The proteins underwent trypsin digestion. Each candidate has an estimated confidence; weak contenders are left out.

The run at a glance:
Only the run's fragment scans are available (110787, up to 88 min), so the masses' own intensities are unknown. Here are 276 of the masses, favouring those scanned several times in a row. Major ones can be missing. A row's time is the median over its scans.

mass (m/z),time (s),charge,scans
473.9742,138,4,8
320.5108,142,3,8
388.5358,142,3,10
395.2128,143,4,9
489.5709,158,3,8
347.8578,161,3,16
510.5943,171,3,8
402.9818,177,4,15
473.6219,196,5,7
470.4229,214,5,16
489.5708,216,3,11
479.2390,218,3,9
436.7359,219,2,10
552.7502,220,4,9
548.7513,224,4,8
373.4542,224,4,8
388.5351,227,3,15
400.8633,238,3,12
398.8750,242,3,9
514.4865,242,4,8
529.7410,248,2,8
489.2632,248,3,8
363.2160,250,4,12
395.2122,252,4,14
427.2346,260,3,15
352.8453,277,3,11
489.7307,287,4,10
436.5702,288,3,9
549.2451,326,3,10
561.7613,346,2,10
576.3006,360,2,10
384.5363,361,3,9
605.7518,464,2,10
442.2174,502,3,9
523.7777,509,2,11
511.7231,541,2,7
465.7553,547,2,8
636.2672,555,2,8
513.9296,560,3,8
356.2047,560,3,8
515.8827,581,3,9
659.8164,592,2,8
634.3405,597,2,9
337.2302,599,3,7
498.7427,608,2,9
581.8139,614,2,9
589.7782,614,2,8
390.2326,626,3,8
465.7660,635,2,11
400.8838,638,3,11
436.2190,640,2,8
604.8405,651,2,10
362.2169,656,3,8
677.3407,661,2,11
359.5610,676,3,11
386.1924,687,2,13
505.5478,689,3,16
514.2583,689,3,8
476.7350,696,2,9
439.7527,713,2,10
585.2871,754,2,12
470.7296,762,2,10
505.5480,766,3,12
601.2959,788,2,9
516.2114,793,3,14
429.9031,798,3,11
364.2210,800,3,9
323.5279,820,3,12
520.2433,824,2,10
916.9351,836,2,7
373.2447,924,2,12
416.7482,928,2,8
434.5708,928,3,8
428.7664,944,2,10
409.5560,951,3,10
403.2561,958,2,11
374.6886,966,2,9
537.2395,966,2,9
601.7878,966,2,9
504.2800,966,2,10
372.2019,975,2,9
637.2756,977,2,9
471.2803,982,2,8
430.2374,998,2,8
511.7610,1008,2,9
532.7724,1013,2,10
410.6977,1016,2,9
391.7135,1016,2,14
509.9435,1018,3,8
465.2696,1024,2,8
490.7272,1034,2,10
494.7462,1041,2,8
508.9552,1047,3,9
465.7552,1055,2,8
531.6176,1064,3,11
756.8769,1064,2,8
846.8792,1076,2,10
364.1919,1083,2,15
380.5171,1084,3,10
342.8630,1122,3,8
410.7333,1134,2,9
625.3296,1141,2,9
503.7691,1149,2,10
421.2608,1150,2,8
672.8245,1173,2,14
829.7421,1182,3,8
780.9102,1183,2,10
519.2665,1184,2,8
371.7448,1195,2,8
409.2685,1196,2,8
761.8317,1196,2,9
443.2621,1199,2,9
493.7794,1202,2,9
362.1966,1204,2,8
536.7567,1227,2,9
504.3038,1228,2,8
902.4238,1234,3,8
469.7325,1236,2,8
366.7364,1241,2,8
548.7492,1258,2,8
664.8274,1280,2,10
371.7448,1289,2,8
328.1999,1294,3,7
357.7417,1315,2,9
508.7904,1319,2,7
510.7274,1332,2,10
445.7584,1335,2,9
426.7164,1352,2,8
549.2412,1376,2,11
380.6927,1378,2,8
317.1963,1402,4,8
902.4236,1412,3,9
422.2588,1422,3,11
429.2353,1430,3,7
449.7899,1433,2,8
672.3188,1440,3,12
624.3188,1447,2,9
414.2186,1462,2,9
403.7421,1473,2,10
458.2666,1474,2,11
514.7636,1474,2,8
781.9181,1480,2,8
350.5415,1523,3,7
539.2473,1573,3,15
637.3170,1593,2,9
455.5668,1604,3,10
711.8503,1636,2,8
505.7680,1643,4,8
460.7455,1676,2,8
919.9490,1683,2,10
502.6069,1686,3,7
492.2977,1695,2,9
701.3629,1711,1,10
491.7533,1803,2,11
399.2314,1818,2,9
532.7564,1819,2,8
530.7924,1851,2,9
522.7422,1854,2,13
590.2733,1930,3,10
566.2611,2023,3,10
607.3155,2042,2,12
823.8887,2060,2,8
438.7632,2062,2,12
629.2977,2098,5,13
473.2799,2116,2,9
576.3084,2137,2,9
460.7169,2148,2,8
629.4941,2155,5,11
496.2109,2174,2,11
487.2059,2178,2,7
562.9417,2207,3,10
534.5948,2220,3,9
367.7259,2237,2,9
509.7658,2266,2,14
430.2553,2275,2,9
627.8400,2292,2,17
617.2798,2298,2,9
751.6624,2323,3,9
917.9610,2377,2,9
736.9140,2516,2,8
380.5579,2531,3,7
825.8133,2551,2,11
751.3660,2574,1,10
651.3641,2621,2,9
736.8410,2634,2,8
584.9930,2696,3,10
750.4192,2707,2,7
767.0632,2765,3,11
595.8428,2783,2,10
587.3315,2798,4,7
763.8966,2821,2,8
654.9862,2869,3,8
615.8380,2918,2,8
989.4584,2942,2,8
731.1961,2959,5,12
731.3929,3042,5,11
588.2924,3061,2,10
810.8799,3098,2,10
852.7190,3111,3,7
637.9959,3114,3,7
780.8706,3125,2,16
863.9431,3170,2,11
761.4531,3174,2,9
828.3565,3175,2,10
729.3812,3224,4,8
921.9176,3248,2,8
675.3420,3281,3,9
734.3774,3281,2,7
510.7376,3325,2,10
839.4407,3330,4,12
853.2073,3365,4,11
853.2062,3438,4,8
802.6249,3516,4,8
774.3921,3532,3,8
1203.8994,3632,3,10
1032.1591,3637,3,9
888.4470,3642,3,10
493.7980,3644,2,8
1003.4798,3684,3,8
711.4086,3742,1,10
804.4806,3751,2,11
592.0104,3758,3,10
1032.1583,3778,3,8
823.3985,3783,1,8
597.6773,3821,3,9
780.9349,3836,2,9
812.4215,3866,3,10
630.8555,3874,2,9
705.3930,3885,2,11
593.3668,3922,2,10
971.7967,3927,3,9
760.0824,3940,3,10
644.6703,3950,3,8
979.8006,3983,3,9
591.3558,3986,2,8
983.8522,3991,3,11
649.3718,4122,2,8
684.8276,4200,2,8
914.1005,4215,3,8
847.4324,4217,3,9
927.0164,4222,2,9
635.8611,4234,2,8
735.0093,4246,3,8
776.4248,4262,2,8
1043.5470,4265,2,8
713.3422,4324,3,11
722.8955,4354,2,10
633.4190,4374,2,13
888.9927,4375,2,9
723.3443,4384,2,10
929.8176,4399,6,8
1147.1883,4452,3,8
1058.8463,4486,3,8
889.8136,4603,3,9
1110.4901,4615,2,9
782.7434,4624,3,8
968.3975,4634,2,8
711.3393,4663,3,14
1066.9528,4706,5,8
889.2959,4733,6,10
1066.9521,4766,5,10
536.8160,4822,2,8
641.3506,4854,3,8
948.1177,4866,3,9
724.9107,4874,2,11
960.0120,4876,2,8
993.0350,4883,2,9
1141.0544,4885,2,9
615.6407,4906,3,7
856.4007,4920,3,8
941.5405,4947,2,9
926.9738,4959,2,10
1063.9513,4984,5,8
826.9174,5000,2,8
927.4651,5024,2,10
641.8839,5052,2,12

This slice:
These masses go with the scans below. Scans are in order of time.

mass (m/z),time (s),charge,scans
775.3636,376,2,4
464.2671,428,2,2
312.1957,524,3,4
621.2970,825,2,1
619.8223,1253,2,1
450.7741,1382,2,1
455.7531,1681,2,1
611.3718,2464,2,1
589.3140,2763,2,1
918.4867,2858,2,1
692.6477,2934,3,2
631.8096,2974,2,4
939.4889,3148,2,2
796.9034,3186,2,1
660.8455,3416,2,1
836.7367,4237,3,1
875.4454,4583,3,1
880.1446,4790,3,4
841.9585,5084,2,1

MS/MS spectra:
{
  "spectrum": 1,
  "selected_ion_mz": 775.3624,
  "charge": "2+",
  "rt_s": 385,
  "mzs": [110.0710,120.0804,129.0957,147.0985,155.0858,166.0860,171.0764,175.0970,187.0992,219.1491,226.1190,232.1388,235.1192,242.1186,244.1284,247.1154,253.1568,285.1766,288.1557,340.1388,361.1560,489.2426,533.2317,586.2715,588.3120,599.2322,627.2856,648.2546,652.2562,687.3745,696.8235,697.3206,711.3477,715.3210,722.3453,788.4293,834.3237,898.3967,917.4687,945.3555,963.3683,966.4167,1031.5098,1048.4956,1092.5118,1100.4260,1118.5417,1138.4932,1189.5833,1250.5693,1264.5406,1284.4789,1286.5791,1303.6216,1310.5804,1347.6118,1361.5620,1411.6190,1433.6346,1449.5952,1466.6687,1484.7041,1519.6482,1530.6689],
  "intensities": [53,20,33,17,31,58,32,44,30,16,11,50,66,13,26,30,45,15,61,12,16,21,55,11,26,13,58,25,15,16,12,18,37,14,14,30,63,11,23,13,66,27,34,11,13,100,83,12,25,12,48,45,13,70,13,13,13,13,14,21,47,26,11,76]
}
Candidate: VM[Oxidation]NASNETVVENAR
Confidence: high, 90%
Peak annotations:
b2: 247.1154
b3: 361.1560
y4: 489.2426
y5: 588.3120
y6: 687.3745
y7: 788.4293
y8: 917.4687
y9: 1031.5098
y10: 1118.5417
y11: 1189.5833
b12-H2O: 1286.5791
y12: 1303.6216
y13-NH3: 1433.6346

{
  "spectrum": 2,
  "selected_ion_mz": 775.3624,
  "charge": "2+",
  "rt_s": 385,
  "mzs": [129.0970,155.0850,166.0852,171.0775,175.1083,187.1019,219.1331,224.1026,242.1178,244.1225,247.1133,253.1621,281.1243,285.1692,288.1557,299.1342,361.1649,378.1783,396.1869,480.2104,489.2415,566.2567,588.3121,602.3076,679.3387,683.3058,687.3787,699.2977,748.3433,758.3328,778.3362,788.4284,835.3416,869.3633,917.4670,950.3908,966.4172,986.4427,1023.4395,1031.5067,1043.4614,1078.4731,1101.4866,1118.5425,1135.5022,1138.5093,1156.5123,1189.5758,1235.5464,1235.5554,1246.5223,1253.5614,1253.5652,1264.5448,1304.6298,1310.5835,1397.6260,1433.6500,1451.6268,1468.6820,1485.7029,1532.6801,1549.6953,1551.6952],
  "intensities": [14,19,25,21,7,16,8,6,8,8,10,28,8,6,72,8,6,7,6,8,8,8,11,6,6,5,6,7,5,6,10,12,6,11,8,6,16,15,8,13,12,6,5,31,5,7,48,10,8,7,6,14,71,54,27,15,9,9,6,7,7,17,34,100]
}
Same precursor as scan 1 and at about the same time. Recurring here: scan 1's y4, y5, y6, y7, y8, y9, y10 and y11.
Candidate: VM[Oxidation]NASNETVVENAR
Confidence: high, 90%
Peak annotations:
b2: 247.1133
y4: 489.2415
y5: 588.3121
y6: 687.3787
y7: 788.4284
y8: 917.4670
y9: 1031.5067
y10: 1118.5425
y11: 1189.5758
y13-NH3: 1433.6500

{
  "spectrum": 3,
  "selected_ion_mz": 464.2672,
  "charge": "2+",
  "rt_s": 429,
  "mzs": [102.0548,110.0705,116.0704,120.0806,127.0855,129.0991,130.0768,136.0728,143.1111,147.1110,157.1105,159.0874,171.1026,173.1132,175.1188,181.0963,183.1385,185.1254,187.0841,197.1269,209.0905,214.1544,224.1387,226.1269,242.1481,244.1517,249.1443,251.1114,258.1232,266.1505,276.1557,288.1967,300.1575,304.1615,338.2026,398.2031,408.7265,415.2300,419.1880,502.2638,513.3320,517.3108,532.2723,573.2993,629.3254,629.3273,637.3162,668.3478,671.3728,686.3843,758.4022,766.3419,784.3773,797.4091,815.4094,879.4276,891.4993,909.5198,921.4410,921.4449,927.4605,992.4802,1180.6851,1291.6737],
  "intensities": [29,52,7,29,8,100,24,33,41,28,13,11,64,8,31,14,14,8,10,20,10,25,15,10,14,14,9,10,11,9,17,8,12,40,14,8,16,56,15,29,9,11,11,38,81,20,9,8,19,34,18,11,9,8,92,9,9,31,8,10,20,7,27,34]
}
Candidate: QLLASPGNK
Confidence: very high, 99%
Peak annotations:
y1: 147.1110
a2: 214.1544
b2-H2O: 224.1387
b2: 242.1481
b3-NH3: 338.2026
y4-NH3: 398.2031
y4: 415.2300
y5: 502.2638
y6: 573.2993
y7: 686.3843

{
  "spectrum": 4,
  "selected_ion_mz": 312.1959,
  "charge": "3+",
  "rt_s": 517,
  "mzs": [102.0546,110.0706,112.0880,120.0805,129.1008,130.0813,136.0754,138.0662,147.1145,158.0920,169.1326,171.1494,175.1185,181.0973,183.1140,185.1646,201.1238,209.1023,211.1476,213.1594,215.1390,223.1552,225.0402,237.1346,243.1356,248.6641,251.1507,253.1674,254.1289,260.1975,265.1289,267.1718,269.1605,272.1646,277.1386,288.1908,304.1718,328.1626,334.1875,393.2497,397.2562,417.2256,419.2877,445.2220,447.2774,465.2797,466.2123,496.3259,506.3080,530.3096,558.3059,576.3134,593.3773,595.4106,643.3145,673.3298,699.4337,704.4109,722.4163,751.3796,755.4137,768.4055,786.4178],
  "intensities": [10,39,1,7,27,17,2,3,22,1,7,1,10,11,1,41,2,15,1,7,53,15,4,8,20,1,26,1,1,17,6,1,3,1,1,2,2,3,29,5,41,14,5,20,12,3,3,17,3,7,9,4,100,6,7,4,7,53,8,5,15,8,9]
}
Candidate: VIEPVHIK
Confidence: very high, 99%
Peak annotations:
imm E: 102.0546
imm H: 110.0706
y1-H2O: 129.1008
y1: 147.1145
a2: 185.1646
b2: 213.1594
internal IE-CO: 215.1390
internal HI-CO: 223.1552
internal VH: 237.1346
internal IE: 243.1356
y4^2: 248.6641
internal HI: 251.1507
y2: 260.1975
internal PVH: 334.1875
y3: 397.2562
y4: 496.3259
y5: 593.3773
y6-H2O: 704.4109
y6: 722.4163

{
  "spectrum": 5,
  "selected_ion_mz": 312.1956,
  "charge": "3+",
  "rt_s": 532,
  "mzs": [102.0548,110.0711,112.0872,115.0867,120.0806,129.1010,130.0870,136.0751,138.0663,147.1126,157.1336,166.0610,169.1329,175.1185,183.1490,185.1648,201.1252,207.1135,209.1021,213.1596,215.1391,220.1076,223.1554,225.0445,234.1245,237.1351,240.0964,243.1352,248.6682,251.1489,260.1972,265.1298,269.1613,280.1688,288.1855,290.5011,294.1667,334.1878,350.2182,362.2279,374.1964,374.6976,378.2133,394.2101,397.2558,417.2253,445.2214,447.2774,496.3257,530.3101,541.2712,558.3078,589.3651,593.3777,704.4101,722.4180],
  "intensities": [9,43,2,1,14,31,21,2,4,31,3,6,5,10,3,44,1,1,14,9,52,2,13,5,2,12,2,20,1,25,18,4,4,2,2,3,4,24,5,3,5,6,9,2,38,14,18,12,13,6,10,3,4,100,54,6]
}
The same precursor as scan 4 and at about the same time. The peaks in common include scan 4's b2, y1, y2, y3, y4, y4^2, y5 and y6.
Candidate: VIEPVHIK
Confidence: very high, 99%
Peak annotations:
imm E: 102.0548
imm H: 110.0711
y1-H2O: 129.1010
y1-NH3: 130.0870
y1: 147.1126
a2: 185.1648
b2: 213.1596
internal IE-CO: 215.1391
internal HI-CO: 223.1554
internal VH: 237.1351
internal IE: 243.1352
y4^2: 248.6682
internal HI: 251.1489
y2: 260.1972
internal PVH: 334.1878
internal VHI: 350.2182
y3: 397.2558
y4: 496.3257
y5: 593.3777
y6-H2O: 704.4101
y6: 722.4180

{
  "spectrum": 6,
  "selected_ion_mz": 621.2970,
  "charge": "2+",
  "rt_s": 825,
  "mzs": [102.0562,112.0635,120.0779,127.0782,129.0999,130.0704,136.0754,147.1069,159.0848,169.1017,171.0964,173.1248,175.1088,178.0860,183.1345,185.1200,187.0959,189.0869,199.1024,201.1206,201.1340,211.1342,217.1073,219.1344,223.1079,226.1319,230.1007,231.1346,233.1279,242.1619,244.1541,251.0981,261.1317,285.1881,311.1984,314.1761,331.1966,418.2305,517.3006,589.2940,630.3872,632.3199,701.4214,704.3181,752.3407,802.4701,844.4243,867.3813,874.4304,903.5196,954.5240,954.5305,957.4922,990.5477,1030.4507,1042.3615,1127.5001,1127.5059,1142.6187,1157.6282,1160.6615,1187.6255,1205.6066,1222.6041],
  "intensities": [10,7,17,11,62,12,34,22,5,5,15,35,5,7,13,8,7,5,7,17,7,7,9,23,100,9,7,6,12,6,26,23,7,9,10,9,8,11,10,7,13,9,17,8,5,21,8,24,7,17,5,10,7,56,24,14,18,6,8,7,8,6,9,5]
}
Candidate: IPYYDNVNDK picked at isotope +1
Confidence: high, 90%
Peak annotations:
imm Y: 136.0754
y5: 589.2940
y6: 704.3181
y7: 867.3813
y8: 1030.4507
y9: 1127.5001

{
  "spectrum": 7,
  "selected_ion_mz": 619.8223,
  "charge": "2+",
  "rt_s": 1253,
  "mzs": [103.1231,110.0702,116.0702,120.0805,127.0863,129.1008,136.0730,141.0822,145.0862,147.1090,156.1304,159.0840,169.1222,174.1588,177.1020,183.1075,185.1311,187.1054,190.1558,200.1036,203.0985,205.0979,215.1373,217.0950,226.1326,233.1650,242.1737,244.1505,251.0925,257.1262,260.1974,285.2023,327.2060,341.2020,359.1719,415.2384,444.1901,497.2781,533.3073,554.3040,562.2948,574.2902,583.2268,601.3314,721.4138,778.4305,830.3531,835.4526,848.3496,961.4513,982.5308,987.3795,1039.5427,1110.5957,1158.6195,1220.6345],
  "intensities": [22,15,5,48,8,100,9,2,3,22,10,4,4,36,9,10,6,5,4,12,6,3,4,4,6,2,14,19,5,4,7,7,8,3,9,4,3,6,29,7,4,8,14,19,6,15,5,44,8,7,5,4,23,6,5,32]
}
Candidate: QAGFGGSSSSILK
Confidence: very high, 99%
Peak annotations:
imm F: 120.0805
b2: 200.1036
b3: 257.1262
y2: 260.1974
b5-NH3: 444.1901
y7: 721.4138
y8: 778.4305
y9: 835.4526
b10-H2O: 848.3496
b11-H2O: 961.4513
y10: 982.5308
y11: 1039.5427
y12: 1110.5957

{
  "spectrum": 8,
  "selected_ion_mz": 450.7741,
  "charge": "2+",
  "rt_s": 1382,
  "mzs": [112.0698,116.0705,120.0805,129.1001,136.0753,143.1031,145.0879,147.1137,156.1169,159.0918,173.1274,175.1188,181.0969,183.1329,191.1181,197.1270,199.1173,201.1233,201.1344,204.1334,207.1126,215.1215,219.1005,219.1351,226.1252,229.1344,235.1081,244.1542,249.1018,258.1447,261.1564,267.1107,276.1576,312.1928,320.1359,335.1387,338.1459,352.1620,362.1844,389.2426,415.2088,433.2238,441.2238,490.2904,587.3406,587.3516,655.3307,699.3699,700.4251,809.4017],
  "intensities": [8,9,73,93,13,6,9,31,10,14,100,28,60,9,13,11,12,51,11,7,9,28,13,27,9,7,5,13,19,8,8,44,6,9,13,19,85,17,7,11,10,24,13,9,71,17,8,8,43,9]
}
Candidate: TVIPTLEK
Confidence: high, 95%
Peak annotations:
y1: 147.1137
a2: 173.1274
b2: 201.1233
y2-H2O: 258.1447
y2: 276.1576
internal IPT: 312.1928
y3: 389.2426
y4: 490.2904
y5: 587.3406
y6: 700.4251

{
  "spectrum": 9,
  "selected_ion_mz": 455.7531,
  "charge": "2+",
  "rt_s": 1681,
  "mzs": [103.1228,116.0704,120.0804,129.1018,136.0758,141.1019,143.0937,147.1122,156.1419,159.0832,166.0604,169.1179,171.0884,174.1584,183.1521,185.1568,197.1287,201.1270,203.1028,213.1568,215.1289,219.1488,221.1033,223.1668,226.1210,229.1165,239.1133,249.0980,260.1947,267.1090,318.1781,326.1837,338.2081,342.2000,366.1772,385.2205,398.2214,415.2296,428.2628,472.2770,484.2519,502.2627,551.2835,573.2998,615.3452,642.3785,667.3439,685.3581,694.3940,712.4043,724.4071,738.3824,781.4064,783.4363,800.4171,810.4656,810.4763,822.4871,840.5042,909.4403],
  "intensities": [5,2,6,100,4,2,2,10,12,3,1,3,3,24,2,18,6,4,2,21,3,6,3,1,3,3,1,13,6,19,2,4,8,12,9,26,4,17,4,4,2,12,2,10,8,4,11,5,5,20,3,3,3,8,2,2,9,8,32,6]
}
Compared with scan 3, the neutral mass is about 17.03 Da lighter. Shared peaks include scan 3's y1, y4, y5 and y6.
Candidate: [Gln->pyro-Glu]-QLLASPGNK
Confidence: high, 90%
Peak annotations:
y1-H2O: 129.1018
y1: 147.1122
a2: 197.1287
y3: 318.1781
b3: 338.2081
y4: 415.2296
y5-H2O: 484.2519
y5: 502.2627
y6: 573.2998

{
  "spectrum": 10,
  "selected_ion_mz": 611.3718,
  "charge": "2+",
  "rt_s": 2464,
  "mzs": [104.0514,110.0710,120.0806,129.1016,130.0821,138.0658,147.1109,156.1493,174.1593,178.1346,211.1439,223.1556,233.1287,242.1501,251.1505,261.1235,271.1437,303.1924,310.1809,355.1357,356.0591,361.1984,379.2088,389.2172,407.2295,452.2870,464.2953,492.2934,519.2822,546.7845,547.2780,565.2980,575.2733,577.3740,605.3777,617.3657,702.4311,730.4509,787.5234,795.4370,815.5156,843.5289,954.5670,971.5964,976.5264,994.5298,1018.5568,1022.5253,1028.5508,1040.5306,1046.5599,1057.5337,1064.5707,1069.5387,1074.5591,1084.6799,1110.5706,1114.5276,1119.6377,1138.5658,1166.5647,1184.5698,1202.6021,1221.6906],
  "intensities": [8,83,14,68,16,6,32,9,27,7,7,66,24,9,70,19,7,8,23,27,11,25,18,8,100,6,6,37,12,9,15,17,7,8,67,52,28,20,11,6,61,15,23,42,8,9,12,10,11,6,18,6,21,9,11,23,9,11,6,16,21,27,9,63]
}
Candidate: HLQILPLPYK
Confidence: very high, 99%
Peak annotations:
imm H: 110.0710
y1-H2O: 129.1016
y1: 147.1109
internal LP: 211.1439
a2: 223.1556
internal PY-CO: 233.1287
internal LQ: 242.1501
b2: 251.1505
internal PY: 261.1235
b5^2: 303.1924
b3-H2O: 361.1984
b3: 379.2088
y3-H2O: 389.2172
y3: 407.2295
internal QILP: 452.2870
a4: 464.2953
b4: 492.2934
b5: 605.3777
y5: 617.3657
b6: 702.4311
y6: 730.4509
a7: 787.5234
b7: 815.5156
y7: 843.5289
y8-NH3: 954.5670
y8: 971.5964
y9: 1084.6799

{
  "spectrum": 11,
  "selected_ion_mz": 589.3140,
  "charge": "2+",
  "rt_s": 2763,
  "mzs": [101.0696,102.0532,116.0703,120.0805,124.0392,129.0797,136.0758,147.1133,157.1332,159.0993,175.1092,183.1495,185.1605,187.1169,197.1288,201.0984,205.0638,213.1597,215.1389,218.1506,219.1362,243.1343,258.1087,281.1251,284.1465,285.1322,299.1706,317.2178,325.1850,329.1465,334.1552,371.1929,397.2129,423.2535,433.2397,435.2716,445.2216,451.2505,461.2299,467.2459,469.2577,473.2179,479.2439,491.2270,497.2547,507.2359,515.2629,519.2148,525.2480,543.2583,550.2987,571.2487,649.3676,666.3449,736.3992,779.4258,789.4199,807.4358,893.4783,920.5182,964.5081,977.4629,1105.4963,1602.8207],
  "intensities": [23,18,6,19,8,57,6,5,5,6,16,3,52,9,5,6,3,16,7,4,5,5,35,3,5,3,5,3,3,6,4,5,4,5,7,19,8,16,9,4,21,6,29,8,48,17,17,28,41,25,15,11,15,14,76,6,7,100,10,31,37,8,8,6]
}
Candidate: GAELASVDFLR
Confidence: very high, 99%
Peak annotations:
a2: 101.0696
imm F: 120.0805
b3: 258.1087
y5^2: 325.1850
b4: 371.1929
y3: 435.2716
y4: 550.2987
y5: 649.3676
y6: 736.3992
y7-H2O: 789.4199
y7: 807.4358
y8: 920.5182

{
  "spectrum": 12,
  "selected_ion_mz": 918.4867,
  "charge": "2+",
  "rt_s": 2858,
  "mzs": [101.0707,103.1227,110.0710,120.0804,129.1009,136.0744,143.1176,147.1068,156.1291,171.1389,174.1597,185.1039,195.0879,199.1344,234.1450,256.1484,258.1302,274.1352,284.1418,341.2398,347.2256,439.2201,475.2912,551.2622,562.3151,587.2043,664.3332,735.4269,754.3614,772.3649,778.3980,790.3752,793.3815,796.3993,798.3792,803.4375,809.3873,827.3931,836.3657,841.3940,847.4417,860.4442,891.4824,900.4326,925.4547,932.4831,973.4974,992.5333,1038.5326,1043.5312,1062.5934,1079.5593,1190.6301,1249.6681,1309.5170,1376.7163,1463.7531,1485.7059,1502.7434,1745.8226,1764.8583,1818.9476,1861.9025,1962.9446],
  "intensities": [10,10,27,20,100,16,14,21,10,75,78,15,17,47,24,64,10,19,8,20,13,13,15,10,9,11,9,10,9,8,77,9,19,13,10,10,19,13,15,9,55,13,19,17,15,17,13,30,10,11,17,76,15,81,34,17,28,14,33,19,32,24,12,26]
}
Candidate: TTAVSGEQAQQLFGALSK
Confidence: moderate, 75%
Also possible: something unlisted (very low, 25%)
Peak annotations:
imm Q: 101.0707
imm F: 120.0804
y1-H2O: 129.1009
y2: 234.1450
b3: 274.1352
y3: 347.2256
y5: 475.2912
y7: 735.4269
b9-H2O: 827.3931
y10: 1062.5934
y11: 1190.6301
y13: 1376.7163
y14: 1463.7531

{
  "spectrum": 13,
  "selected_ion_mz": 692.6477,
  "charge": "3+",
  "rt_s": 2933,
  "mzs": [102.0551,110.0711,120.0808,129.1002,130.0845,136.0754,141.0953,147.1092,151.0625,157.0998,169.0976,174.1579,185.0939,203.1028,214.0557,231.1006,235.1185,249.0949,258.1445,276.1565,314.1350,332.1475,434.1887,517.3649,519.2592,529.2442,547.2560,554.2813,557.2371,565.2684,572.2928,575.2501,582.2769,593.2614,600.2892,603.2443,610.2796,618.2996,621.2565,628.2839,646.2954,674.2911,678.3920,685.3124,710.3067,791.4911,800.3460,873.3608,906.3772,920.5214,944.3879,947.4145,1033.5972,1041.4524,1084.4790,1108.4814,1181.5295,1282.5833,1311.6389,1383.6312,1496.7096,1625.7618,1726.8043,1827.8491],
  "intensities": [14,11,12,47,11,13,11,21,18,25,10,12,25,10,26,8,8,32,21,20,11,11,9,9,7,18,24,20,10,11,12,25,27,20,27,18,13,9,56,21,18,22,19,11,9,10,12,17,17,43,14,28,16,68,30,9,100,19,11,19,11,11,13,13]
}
Candidate: TM[Oxidation]TTEITTPHFDFFDEK
Confidence: very high, 99%
Peak annotations:
imm E: 102.0551
imm H: 110.0711
imm F: 120.0808
y1-NH3: 130.0845
b2-CH4SO: 185.0939
b2: 249.0949
y2-H2O: 258.1445
y2: 276.1565
internal TTE-H2O: 314.1350
internal TTE: 332.1475
b10^2: 565.2684
y5: 685.3124
y6: 800.3460
y7: 947.4145
y8: 1084.4790
y9: 1181.5295
y10: 1282.5833
y11: 1383.6312
y12: 1496.7096
y13: 1625.7618
y14: 1726.8043
y15: 1827.8491

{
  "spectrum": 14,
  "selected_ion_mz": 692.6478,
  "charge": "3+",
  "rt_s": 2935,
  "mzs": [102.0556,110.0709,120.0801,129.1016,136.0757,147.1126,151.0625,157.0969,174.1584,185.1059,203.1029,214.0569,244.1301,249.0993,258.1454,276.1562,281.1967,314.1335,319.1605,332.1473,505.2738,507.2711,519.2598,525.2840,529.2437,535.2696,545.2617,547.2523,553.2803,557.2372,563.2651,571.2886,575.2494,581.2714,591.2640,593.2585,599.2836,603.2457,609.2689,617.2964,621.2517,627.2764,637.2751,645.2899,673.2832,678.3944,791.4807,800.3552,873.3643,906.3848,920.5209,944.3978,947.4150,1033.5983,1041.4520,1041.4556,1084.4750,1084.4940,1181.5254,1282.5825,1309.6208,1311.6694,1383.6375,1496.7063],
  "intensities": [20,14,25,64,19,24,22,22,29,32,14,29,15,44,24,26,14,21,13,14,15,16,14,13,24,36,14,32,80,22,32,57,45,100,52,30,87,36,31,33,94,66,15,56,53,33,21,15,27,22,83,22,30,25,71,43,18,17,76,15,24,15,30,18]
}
The same precursor as scan 13 and at about the same time. Shared peaks include that scan's y2, y6, y7, y8, y9, y10, y11 and y12.
Candidate: TM[Oxidation]TTEITTPHFDFFDEK
Confidence: very high, 98%
Peak annotations:
imm E: 102.0556
imm H: 110.0709
imm F: 120.0801
y1-H2O: 129.1016
y1: 147.1126
y2-H2O: 258.1454
y2: 276.1562
y9^2: 591.2640
y6: 800.3552
y7: 947.4150
y8: 1084.4750
y9: 1181.5254
y10: 1282.5825
y11: 1383.6375
y12: 1496.7063

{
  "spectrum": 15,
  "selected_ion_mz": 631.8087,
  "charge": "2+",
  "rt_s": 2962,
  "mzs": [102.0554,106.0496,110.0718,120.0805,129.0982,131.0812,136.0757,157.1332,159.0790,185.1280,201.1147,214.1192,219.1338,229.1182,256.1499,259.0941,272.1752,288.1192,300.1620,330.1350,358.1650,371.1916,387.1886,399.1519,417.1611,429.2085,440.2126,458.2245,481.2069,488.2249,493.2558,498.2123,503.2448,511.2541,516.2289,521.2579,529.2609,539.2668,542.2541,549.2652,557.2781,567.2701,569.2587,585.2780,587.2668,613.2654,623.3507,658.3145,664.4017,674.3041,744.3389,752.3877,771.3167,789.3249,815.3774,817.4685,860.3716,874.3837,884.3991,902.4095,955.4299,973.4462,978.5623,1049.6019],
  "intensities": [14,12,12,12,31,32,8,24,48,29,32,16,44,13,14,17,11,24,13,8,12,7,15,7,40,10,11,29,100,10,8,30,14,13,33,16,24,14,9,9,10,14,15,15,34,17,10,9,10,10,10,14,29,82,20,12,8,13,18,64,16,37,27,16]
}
Candidate: SAEEVASDIAALS
Confidence: very high, 99%
Peak annotations:
imm E: 102.0554
y1: 106.0496
a2: 131.0812
internal IA-CO: 157.1332
b2: 159.0790
internal IA: 185.1280
y2: 219.1338
internal EV: 229.1182
internal EE: 259.0941
b3: 288.1192
internal DIAA: 371.1916
internal EVAS: 387.1886
b4-H2O: 399.1519
b4: 417.1611
b5: 516.2289
b6-H2O: 569.2587
b6: 587.2668
b7: 674.3041
b8-H2O: 771.3167
b8: 789.3249
b9-H2O: 884.3991
b9: 902.4095
b10-H2O: 955.4299
b10: 973.4462

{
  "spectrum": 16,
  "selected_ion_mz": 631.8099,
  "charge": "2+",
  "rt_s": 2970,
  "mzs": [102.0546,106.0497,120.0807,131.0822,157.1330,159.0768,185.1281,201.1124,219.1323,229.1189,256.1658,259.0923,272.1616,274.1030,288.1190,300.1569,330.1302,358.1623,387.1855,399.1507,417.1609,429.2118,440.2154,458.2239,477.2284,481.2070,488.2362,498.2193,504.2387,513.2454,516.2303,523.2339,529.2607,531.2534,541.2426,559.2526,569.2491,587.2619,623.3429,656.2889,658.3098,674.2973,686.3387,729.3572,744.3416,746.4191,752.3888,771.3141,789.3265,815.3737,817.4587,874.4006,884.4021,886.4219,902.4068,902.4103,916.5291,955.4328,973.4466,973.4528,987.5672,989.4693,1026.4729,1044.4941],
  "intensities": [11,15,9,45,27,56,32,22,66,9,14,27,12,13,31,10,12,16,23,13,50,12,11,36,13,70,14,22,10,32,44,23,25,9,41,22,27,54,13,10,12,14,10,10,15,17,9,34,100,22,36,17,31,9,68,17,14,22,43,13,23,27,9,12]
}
The same precursor as scan 15 and at about the same time. Recurring here: that scan's b5, b6, b7, b8, b9, b10, y1 and y2.
Candidate: SAEEVASDIAALS
Confidence: very high, 99%
Peak annotations:
imm E: 102.0546
y1: 106.0497
a2: 131.0822
internal IA-CO: 157.1330
b2: 159.0768
internal IA: 185.1281
y2: 219.1323
internal EV: 229.1189
internal IAA: 256.1658
internal EE: 259.0923
y3-H2O: 272.1616
internal ASD: 274.1030
b3: 288.1190
internal EVA: 300.1569
internal AEE: 330.1302
internal EEV: 358.1623
internal EVAS: 387.1855
b4-H2O: 399.1507
b4: 417.1609
a5: 488.2362
b5-H2O: 498.2193
b5: 516.2303
b6: 587.2619
b7-H2O: 656.2889
b7: 674.2973
b8-H2O: 771.3141
b8: 789.3265
b9-H2O: 884.4021
b9: 902.4103
b10-H2O: 955.4328
b10: 973.4466
b11-H2O: 1026.4729

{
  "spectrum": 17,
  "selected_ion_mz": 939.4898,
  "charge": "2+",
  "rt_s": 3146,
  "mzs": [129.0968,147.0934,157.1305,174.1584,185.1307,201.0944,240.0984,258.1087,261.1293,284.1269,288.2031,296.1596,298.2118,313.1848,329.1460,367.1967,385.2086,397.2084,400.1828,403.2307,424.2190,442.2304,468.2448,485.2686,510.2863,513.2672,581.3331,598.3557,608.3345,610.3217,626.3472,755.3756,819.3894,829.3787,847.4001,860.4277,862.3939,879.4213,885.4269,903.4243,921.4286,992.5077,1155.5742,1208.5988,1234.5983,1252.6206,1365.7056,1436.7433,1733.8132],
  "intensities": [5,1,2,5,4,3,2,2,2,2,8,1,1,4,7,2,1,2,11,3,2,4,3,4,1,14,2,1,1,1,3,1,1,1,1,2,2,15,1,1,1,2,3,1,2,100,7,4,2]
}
Candidate: IAEQAIPYIPTYDDLR
Confidence: very high, 99%
Peak annotations:
b2: 185.1307
internal EQ-H2O: 240.0984
internal EQ: 258.1087
y2: 288.2031
b3-H2O: 296.1596
internal QAI: 313.1848
internal AEQ: 329.1460
internal AEQA: 400.1828
y3: 403.2307
b4-H2O: 424.2190
b4: 442.2304
a5: 485.2686
b5: 513.2672
a6: 598.3557
b6-H2O: 608.3345
b6: 626.3472
y7-NH3: 862.3939
y7: 879.4213
y8: 992.5077
y9: 1155.5742
y10: 1252.6206
y11: 1365.7056
y12: 1436.7433

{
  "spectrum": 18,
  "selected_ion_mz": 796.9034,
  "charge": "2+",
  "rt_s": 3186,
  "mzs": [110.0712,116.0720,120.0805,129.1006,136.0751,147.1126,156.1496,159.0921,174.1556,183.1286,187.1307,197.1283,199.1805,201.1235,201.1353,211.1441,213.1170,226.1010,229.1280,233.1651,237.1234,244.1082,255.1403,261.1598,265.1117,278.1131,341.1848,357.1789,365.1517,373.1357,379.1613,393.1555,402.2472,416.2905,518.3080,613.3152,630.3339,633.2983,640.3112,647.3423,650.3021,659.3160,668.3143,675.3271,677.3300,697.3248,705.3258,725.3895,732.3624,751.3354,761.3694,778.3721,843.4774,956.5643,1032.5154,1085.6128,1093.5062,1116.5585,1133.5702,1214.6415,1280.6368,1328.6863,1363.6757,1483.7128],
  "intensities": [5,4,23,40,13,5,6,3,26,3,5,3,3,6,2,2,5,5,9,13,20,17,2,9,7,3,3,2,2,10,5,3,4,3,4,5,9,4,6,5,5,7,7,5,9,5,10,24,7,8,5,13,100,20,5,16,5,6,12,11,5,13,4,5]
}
Candidate: TYNEEIPVEMLVR
Confidence: very high, 99%
Peak annotations:
imm Y: 136.0751
a2: 237.1234
internal NEE: 373.1357
b3: 379.1613
y4: 518.3080
y5-NH3: 630.3339
y5: 647.3423
y7: 843.4774
y8: 956.5643
y9: 1085.6128
y10: 1214.6415
y11: 1328.6863

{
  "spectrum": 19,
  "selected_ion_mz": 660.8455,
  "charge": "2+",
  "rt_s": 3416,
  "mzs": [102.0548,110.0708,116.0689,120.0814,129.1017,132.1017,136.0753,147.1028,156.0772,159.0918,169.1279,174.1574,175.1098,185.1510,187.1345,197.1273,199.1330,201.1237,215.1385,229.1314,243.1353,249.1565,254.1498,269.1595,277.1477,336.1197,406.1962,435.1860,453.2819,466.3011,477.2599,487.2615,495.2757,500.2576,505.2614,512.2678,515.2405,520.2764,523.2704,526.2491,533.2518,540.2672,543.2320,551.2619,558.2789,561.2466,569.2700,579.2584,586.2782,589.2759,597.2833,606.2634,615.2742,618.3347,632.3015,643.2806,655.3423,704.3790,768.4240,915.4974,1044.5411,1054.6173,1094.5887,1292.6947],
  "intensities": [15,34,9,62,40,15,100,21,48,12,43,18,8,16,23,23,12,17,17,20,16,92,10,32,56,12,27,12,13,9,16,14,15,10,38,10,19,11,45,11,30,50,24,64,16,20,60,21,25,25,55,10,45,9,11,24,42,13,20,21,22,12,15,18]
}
Candidate: YLEFISDAIIH
Confidence: very high, 99%
Peak annotations:
imm E: 102.0548
imm H: 110.0708
imm F: 120.0814
imm Y: 136.0753
y1: 156.0772
a2: 249.1565
y2: 269.1595
b3: 406.1962
y4: 453.2819
y6: 655.3423
y7: 768.4240
y8: 915.4974
y9: 1044.5411

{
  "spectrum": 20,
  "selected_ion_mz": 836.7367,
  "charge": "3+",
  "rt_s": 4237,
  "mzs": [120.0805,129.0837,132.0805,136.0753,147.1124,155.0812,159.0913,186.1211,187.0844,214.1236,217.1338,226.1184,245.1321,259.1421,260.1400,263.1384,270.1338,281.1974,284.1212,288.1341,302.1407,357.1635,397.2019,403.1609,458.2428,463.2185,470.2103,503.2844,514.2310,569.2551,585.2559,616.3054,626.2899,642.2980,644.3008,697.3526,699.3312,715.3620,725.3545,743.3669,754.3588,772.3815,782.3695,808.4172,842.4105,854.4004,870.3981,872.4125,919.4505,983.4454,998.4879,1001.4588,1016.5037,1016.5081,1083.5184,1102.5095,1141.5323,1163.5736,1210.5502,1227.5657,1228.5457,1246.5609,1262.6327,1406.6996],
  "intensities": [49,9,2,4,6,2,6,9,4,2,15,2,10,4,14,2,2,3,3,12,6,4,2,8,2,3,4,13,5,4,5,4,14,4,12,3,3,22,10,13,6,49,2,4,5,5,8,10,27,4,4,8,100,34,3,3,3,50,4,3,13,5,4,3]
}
Candidate: TWDAGLVEETGSVFPFGPDGAEVK
Confidence: very high, 99%
Peak annotations:
imm F: 120.0805
y1: 147.1124
internal GP: 155.0812
imm W: 159.0913
a2: 260.1400
b2: 288.1341
b3: 403.1609
y5: 503.2844
internal PFGPD: 514.2310
internal PDGAEV: 569.2551
a6: 616.3054
b6-H2O: 626.2899
b6: 644.3008
y7-H2O: 697.3526
y7: 715.3620
b7-H2O: 725.3545
b7: 743.3669
y8: 772.3815
b8-H2O: 854.4004
b8: 872.4125
y9: 919.4505
b9-H2O: 983.4454
y10-H2O: 998.4879
b9: 1001.4588
y10: 1016.5037
b10: 1102.5095
y11: 1163.5736
b12-H2O: 1228.5457
b12: 1246.5609
y12: 1262.6327
y14: 1406.6996

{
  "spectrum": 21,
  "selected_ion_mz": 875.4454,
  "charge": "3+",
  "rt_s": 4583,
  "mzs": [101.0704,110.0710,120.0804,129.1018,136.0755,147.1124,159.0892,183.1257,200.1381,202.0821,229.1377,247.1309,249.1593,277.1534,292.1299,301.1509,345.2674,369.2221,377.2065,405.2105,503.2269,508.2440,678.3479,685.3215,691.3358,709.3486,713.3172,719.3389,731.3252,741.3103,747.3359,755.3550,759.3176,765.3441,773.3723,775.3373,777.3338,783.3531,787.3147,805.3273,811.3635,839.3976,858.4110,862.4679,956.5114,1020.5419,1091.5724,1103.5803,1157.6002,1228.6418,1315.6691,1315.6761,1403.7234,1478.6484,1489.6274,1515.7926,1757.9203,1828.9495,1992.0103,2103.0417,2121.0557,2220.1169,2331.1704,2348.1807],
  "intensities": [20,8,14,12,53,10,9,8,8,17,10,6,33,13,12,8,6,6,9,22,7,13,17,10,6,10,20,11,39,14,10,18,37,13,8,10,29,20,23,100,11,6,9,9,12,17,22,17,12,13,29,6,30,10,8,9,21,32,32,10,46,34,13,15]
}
Candidate: LYQVEYALESISHAGTAIGIMTEK
Confidence: very high, 99%
Peak annotations:
imm Q: 101.0704
imm H: 110.0710
y1-H2O: 129.1018
imm Y: 136.0755
y1: 147.1124
a2: 249.1593
b2: 277.1534
internal YQ: 292.1299
internal AGTA: 301.1509
y3: 377.2065
b3: 405.2105
y4: 508.2440
y6: 678.3479
y8: 862.4679
y10: 1020.5419
y11: 1091.5724
y12: 1228.6418
y13: 1315.6691
y15: 1515.7926
y17: 1757.9203
y18: 1828.9495
y19: 1992.0103
y20-H2O: 2103.0417
y20: 2121.0557
y21: 2220.1169
b22-H2O: 2331.1704
y22: 2348.1807

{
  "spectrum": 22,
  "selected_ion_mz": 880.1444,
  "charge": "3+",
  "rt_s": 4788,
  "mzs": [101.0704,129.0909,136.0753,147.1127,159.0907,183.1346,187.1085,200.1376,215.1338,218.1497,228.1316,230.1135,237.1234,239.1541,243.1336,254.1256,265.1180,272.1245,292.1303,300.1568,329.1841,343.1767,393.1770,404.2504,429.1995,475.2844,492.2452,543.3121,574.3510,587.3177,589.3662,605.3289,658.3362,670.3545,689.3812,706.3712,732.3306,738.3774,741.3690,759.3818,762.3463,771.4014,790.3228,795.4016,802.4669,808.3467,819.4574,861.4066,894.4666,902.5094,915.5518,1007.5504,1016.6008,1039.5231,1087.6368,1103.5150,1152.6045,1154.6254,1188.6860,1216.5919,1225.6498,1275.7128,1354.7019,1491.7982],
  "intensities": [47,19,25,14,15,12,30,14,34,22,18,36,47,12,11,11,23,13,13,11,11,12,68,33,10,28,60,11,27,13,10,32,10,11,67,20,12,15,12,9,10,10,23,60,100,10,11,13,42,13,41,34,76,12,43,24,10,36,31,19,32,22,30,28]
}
Candidate: TYQVITLTQVDTSTATLLDVASVAK
Confidence: very high, 99%
Peak annotations:
imm Q: 101.0704
imm Y: 136.0753
y1: 147.1127
internal SV: 187.1085
y2-H2O: 200.1376
y2: 218.1497
internal TQ: 230.1135
a2: 237.1234
b2: 265.1180
internal YQ: 292.1303
internal TQV: 329.1841
b3: 393.1770
y4: 404.2504
y5: 475.2844
b4: 492.2452
y6: 574.3510
b5-H2O: 587.3177
b5: 605.3289
y7: 689.3812
b6: 706.3712
y8: 802.4669
b7: 819.4574
y9: 915.5518
y10: 1016.6008
y11: 1087.6368
y12: 1188.6860
y13: 1275.7128
y15: 1491.7982
Further peaks fit a co-eluting peptide: TSTIEAFLVGSEALYR, charge 2, m/z 878.96; its peaks: y6 738.3774, y7 795.4016, y8 894.4666, y9 1007.5504, y10 1154.6254, y11 1225.6498, y12 1354.7019

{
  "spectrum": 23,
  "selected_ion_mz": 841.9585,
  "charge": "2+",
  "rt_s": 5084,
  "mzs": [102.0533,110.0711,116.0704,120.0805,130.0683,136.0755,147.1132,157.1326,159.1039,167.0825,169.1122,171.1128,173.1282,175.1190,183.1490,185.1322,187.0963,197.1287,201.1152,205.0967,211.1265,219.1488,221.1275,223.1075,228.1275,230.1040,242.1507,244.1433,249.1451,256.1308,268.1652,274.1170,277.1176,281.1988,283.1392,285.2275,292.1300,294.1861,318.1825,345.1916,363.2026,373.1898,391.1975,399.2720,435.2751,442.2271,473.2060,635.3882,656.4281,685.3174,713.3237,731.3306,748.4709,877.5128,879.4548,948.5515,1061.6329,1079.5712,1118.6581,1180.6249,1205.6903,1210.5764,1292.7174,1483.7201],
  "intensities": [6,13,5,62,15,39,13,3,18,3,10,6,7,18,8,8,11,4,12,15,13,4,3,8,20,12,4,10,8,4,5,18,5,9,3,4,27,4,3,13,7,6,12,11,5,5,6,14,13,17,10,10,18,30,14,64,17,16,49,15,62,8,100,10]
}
Candidate: FGSVSSGLAELSLFLR
Confidence: very high, 99%
Peak annotations:
imm F: 120.0805
internal GL: 171.1128
y1: 175.1190
b2: 205.0967
internal GLA: 242.1507
b3-H2O: 274.1170
b3: 292.1300
a4: 363.2026
b4-H2O: 373.1898
b4: 391.1975
y3: 435.2751
y5: 635.3882
y6: 748.4709
y7: 877.5128
y8: 948.5515
y9: 1061.6329
y10: 1118.6581
y11: 1205.6903
y12: 1292.7174

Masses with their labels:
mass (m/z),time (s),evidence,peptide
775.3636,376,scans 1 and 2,VM[Oxidation]NASNETVVENAR
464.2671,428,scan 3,QLLASPGNK
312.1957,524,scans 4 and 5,VIEPVHIK
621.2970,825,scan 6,IPYYDNVNDK picked at isotope +1
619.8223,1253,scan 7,QAGFGGSSSSILK
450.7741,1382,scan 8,TVIPTLEK
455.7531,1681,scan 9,[Gln->pyro-Glu]-QLLASPGNK
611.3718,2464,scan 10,HLQILPLPYK
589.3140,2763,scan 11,GAELASVDFLR
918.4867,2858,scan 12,TTAVSGEQAQQLFGALSK (uncertain)
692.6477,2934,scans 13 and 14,TM[Oxidation]TTEITTPHFDFFDEK
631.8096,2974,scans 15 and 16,SAEEVASDIAALS
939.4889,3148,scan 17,IAEQAIPYIPTYDDLR
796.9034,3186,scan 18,TYNEEIPVEMLVR
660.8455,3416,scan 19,YLEFISDAIIH
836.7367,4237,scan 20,TWDAGLVEETGSVFPFGPDGAEVK
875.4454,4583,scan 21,LYQVEYALESISHAGTAIGIMTEK
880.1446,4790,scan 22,TYQVITLTQVDTSTATLLDVASVAK
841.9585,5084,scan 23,FGSVSSGLAELSLFLR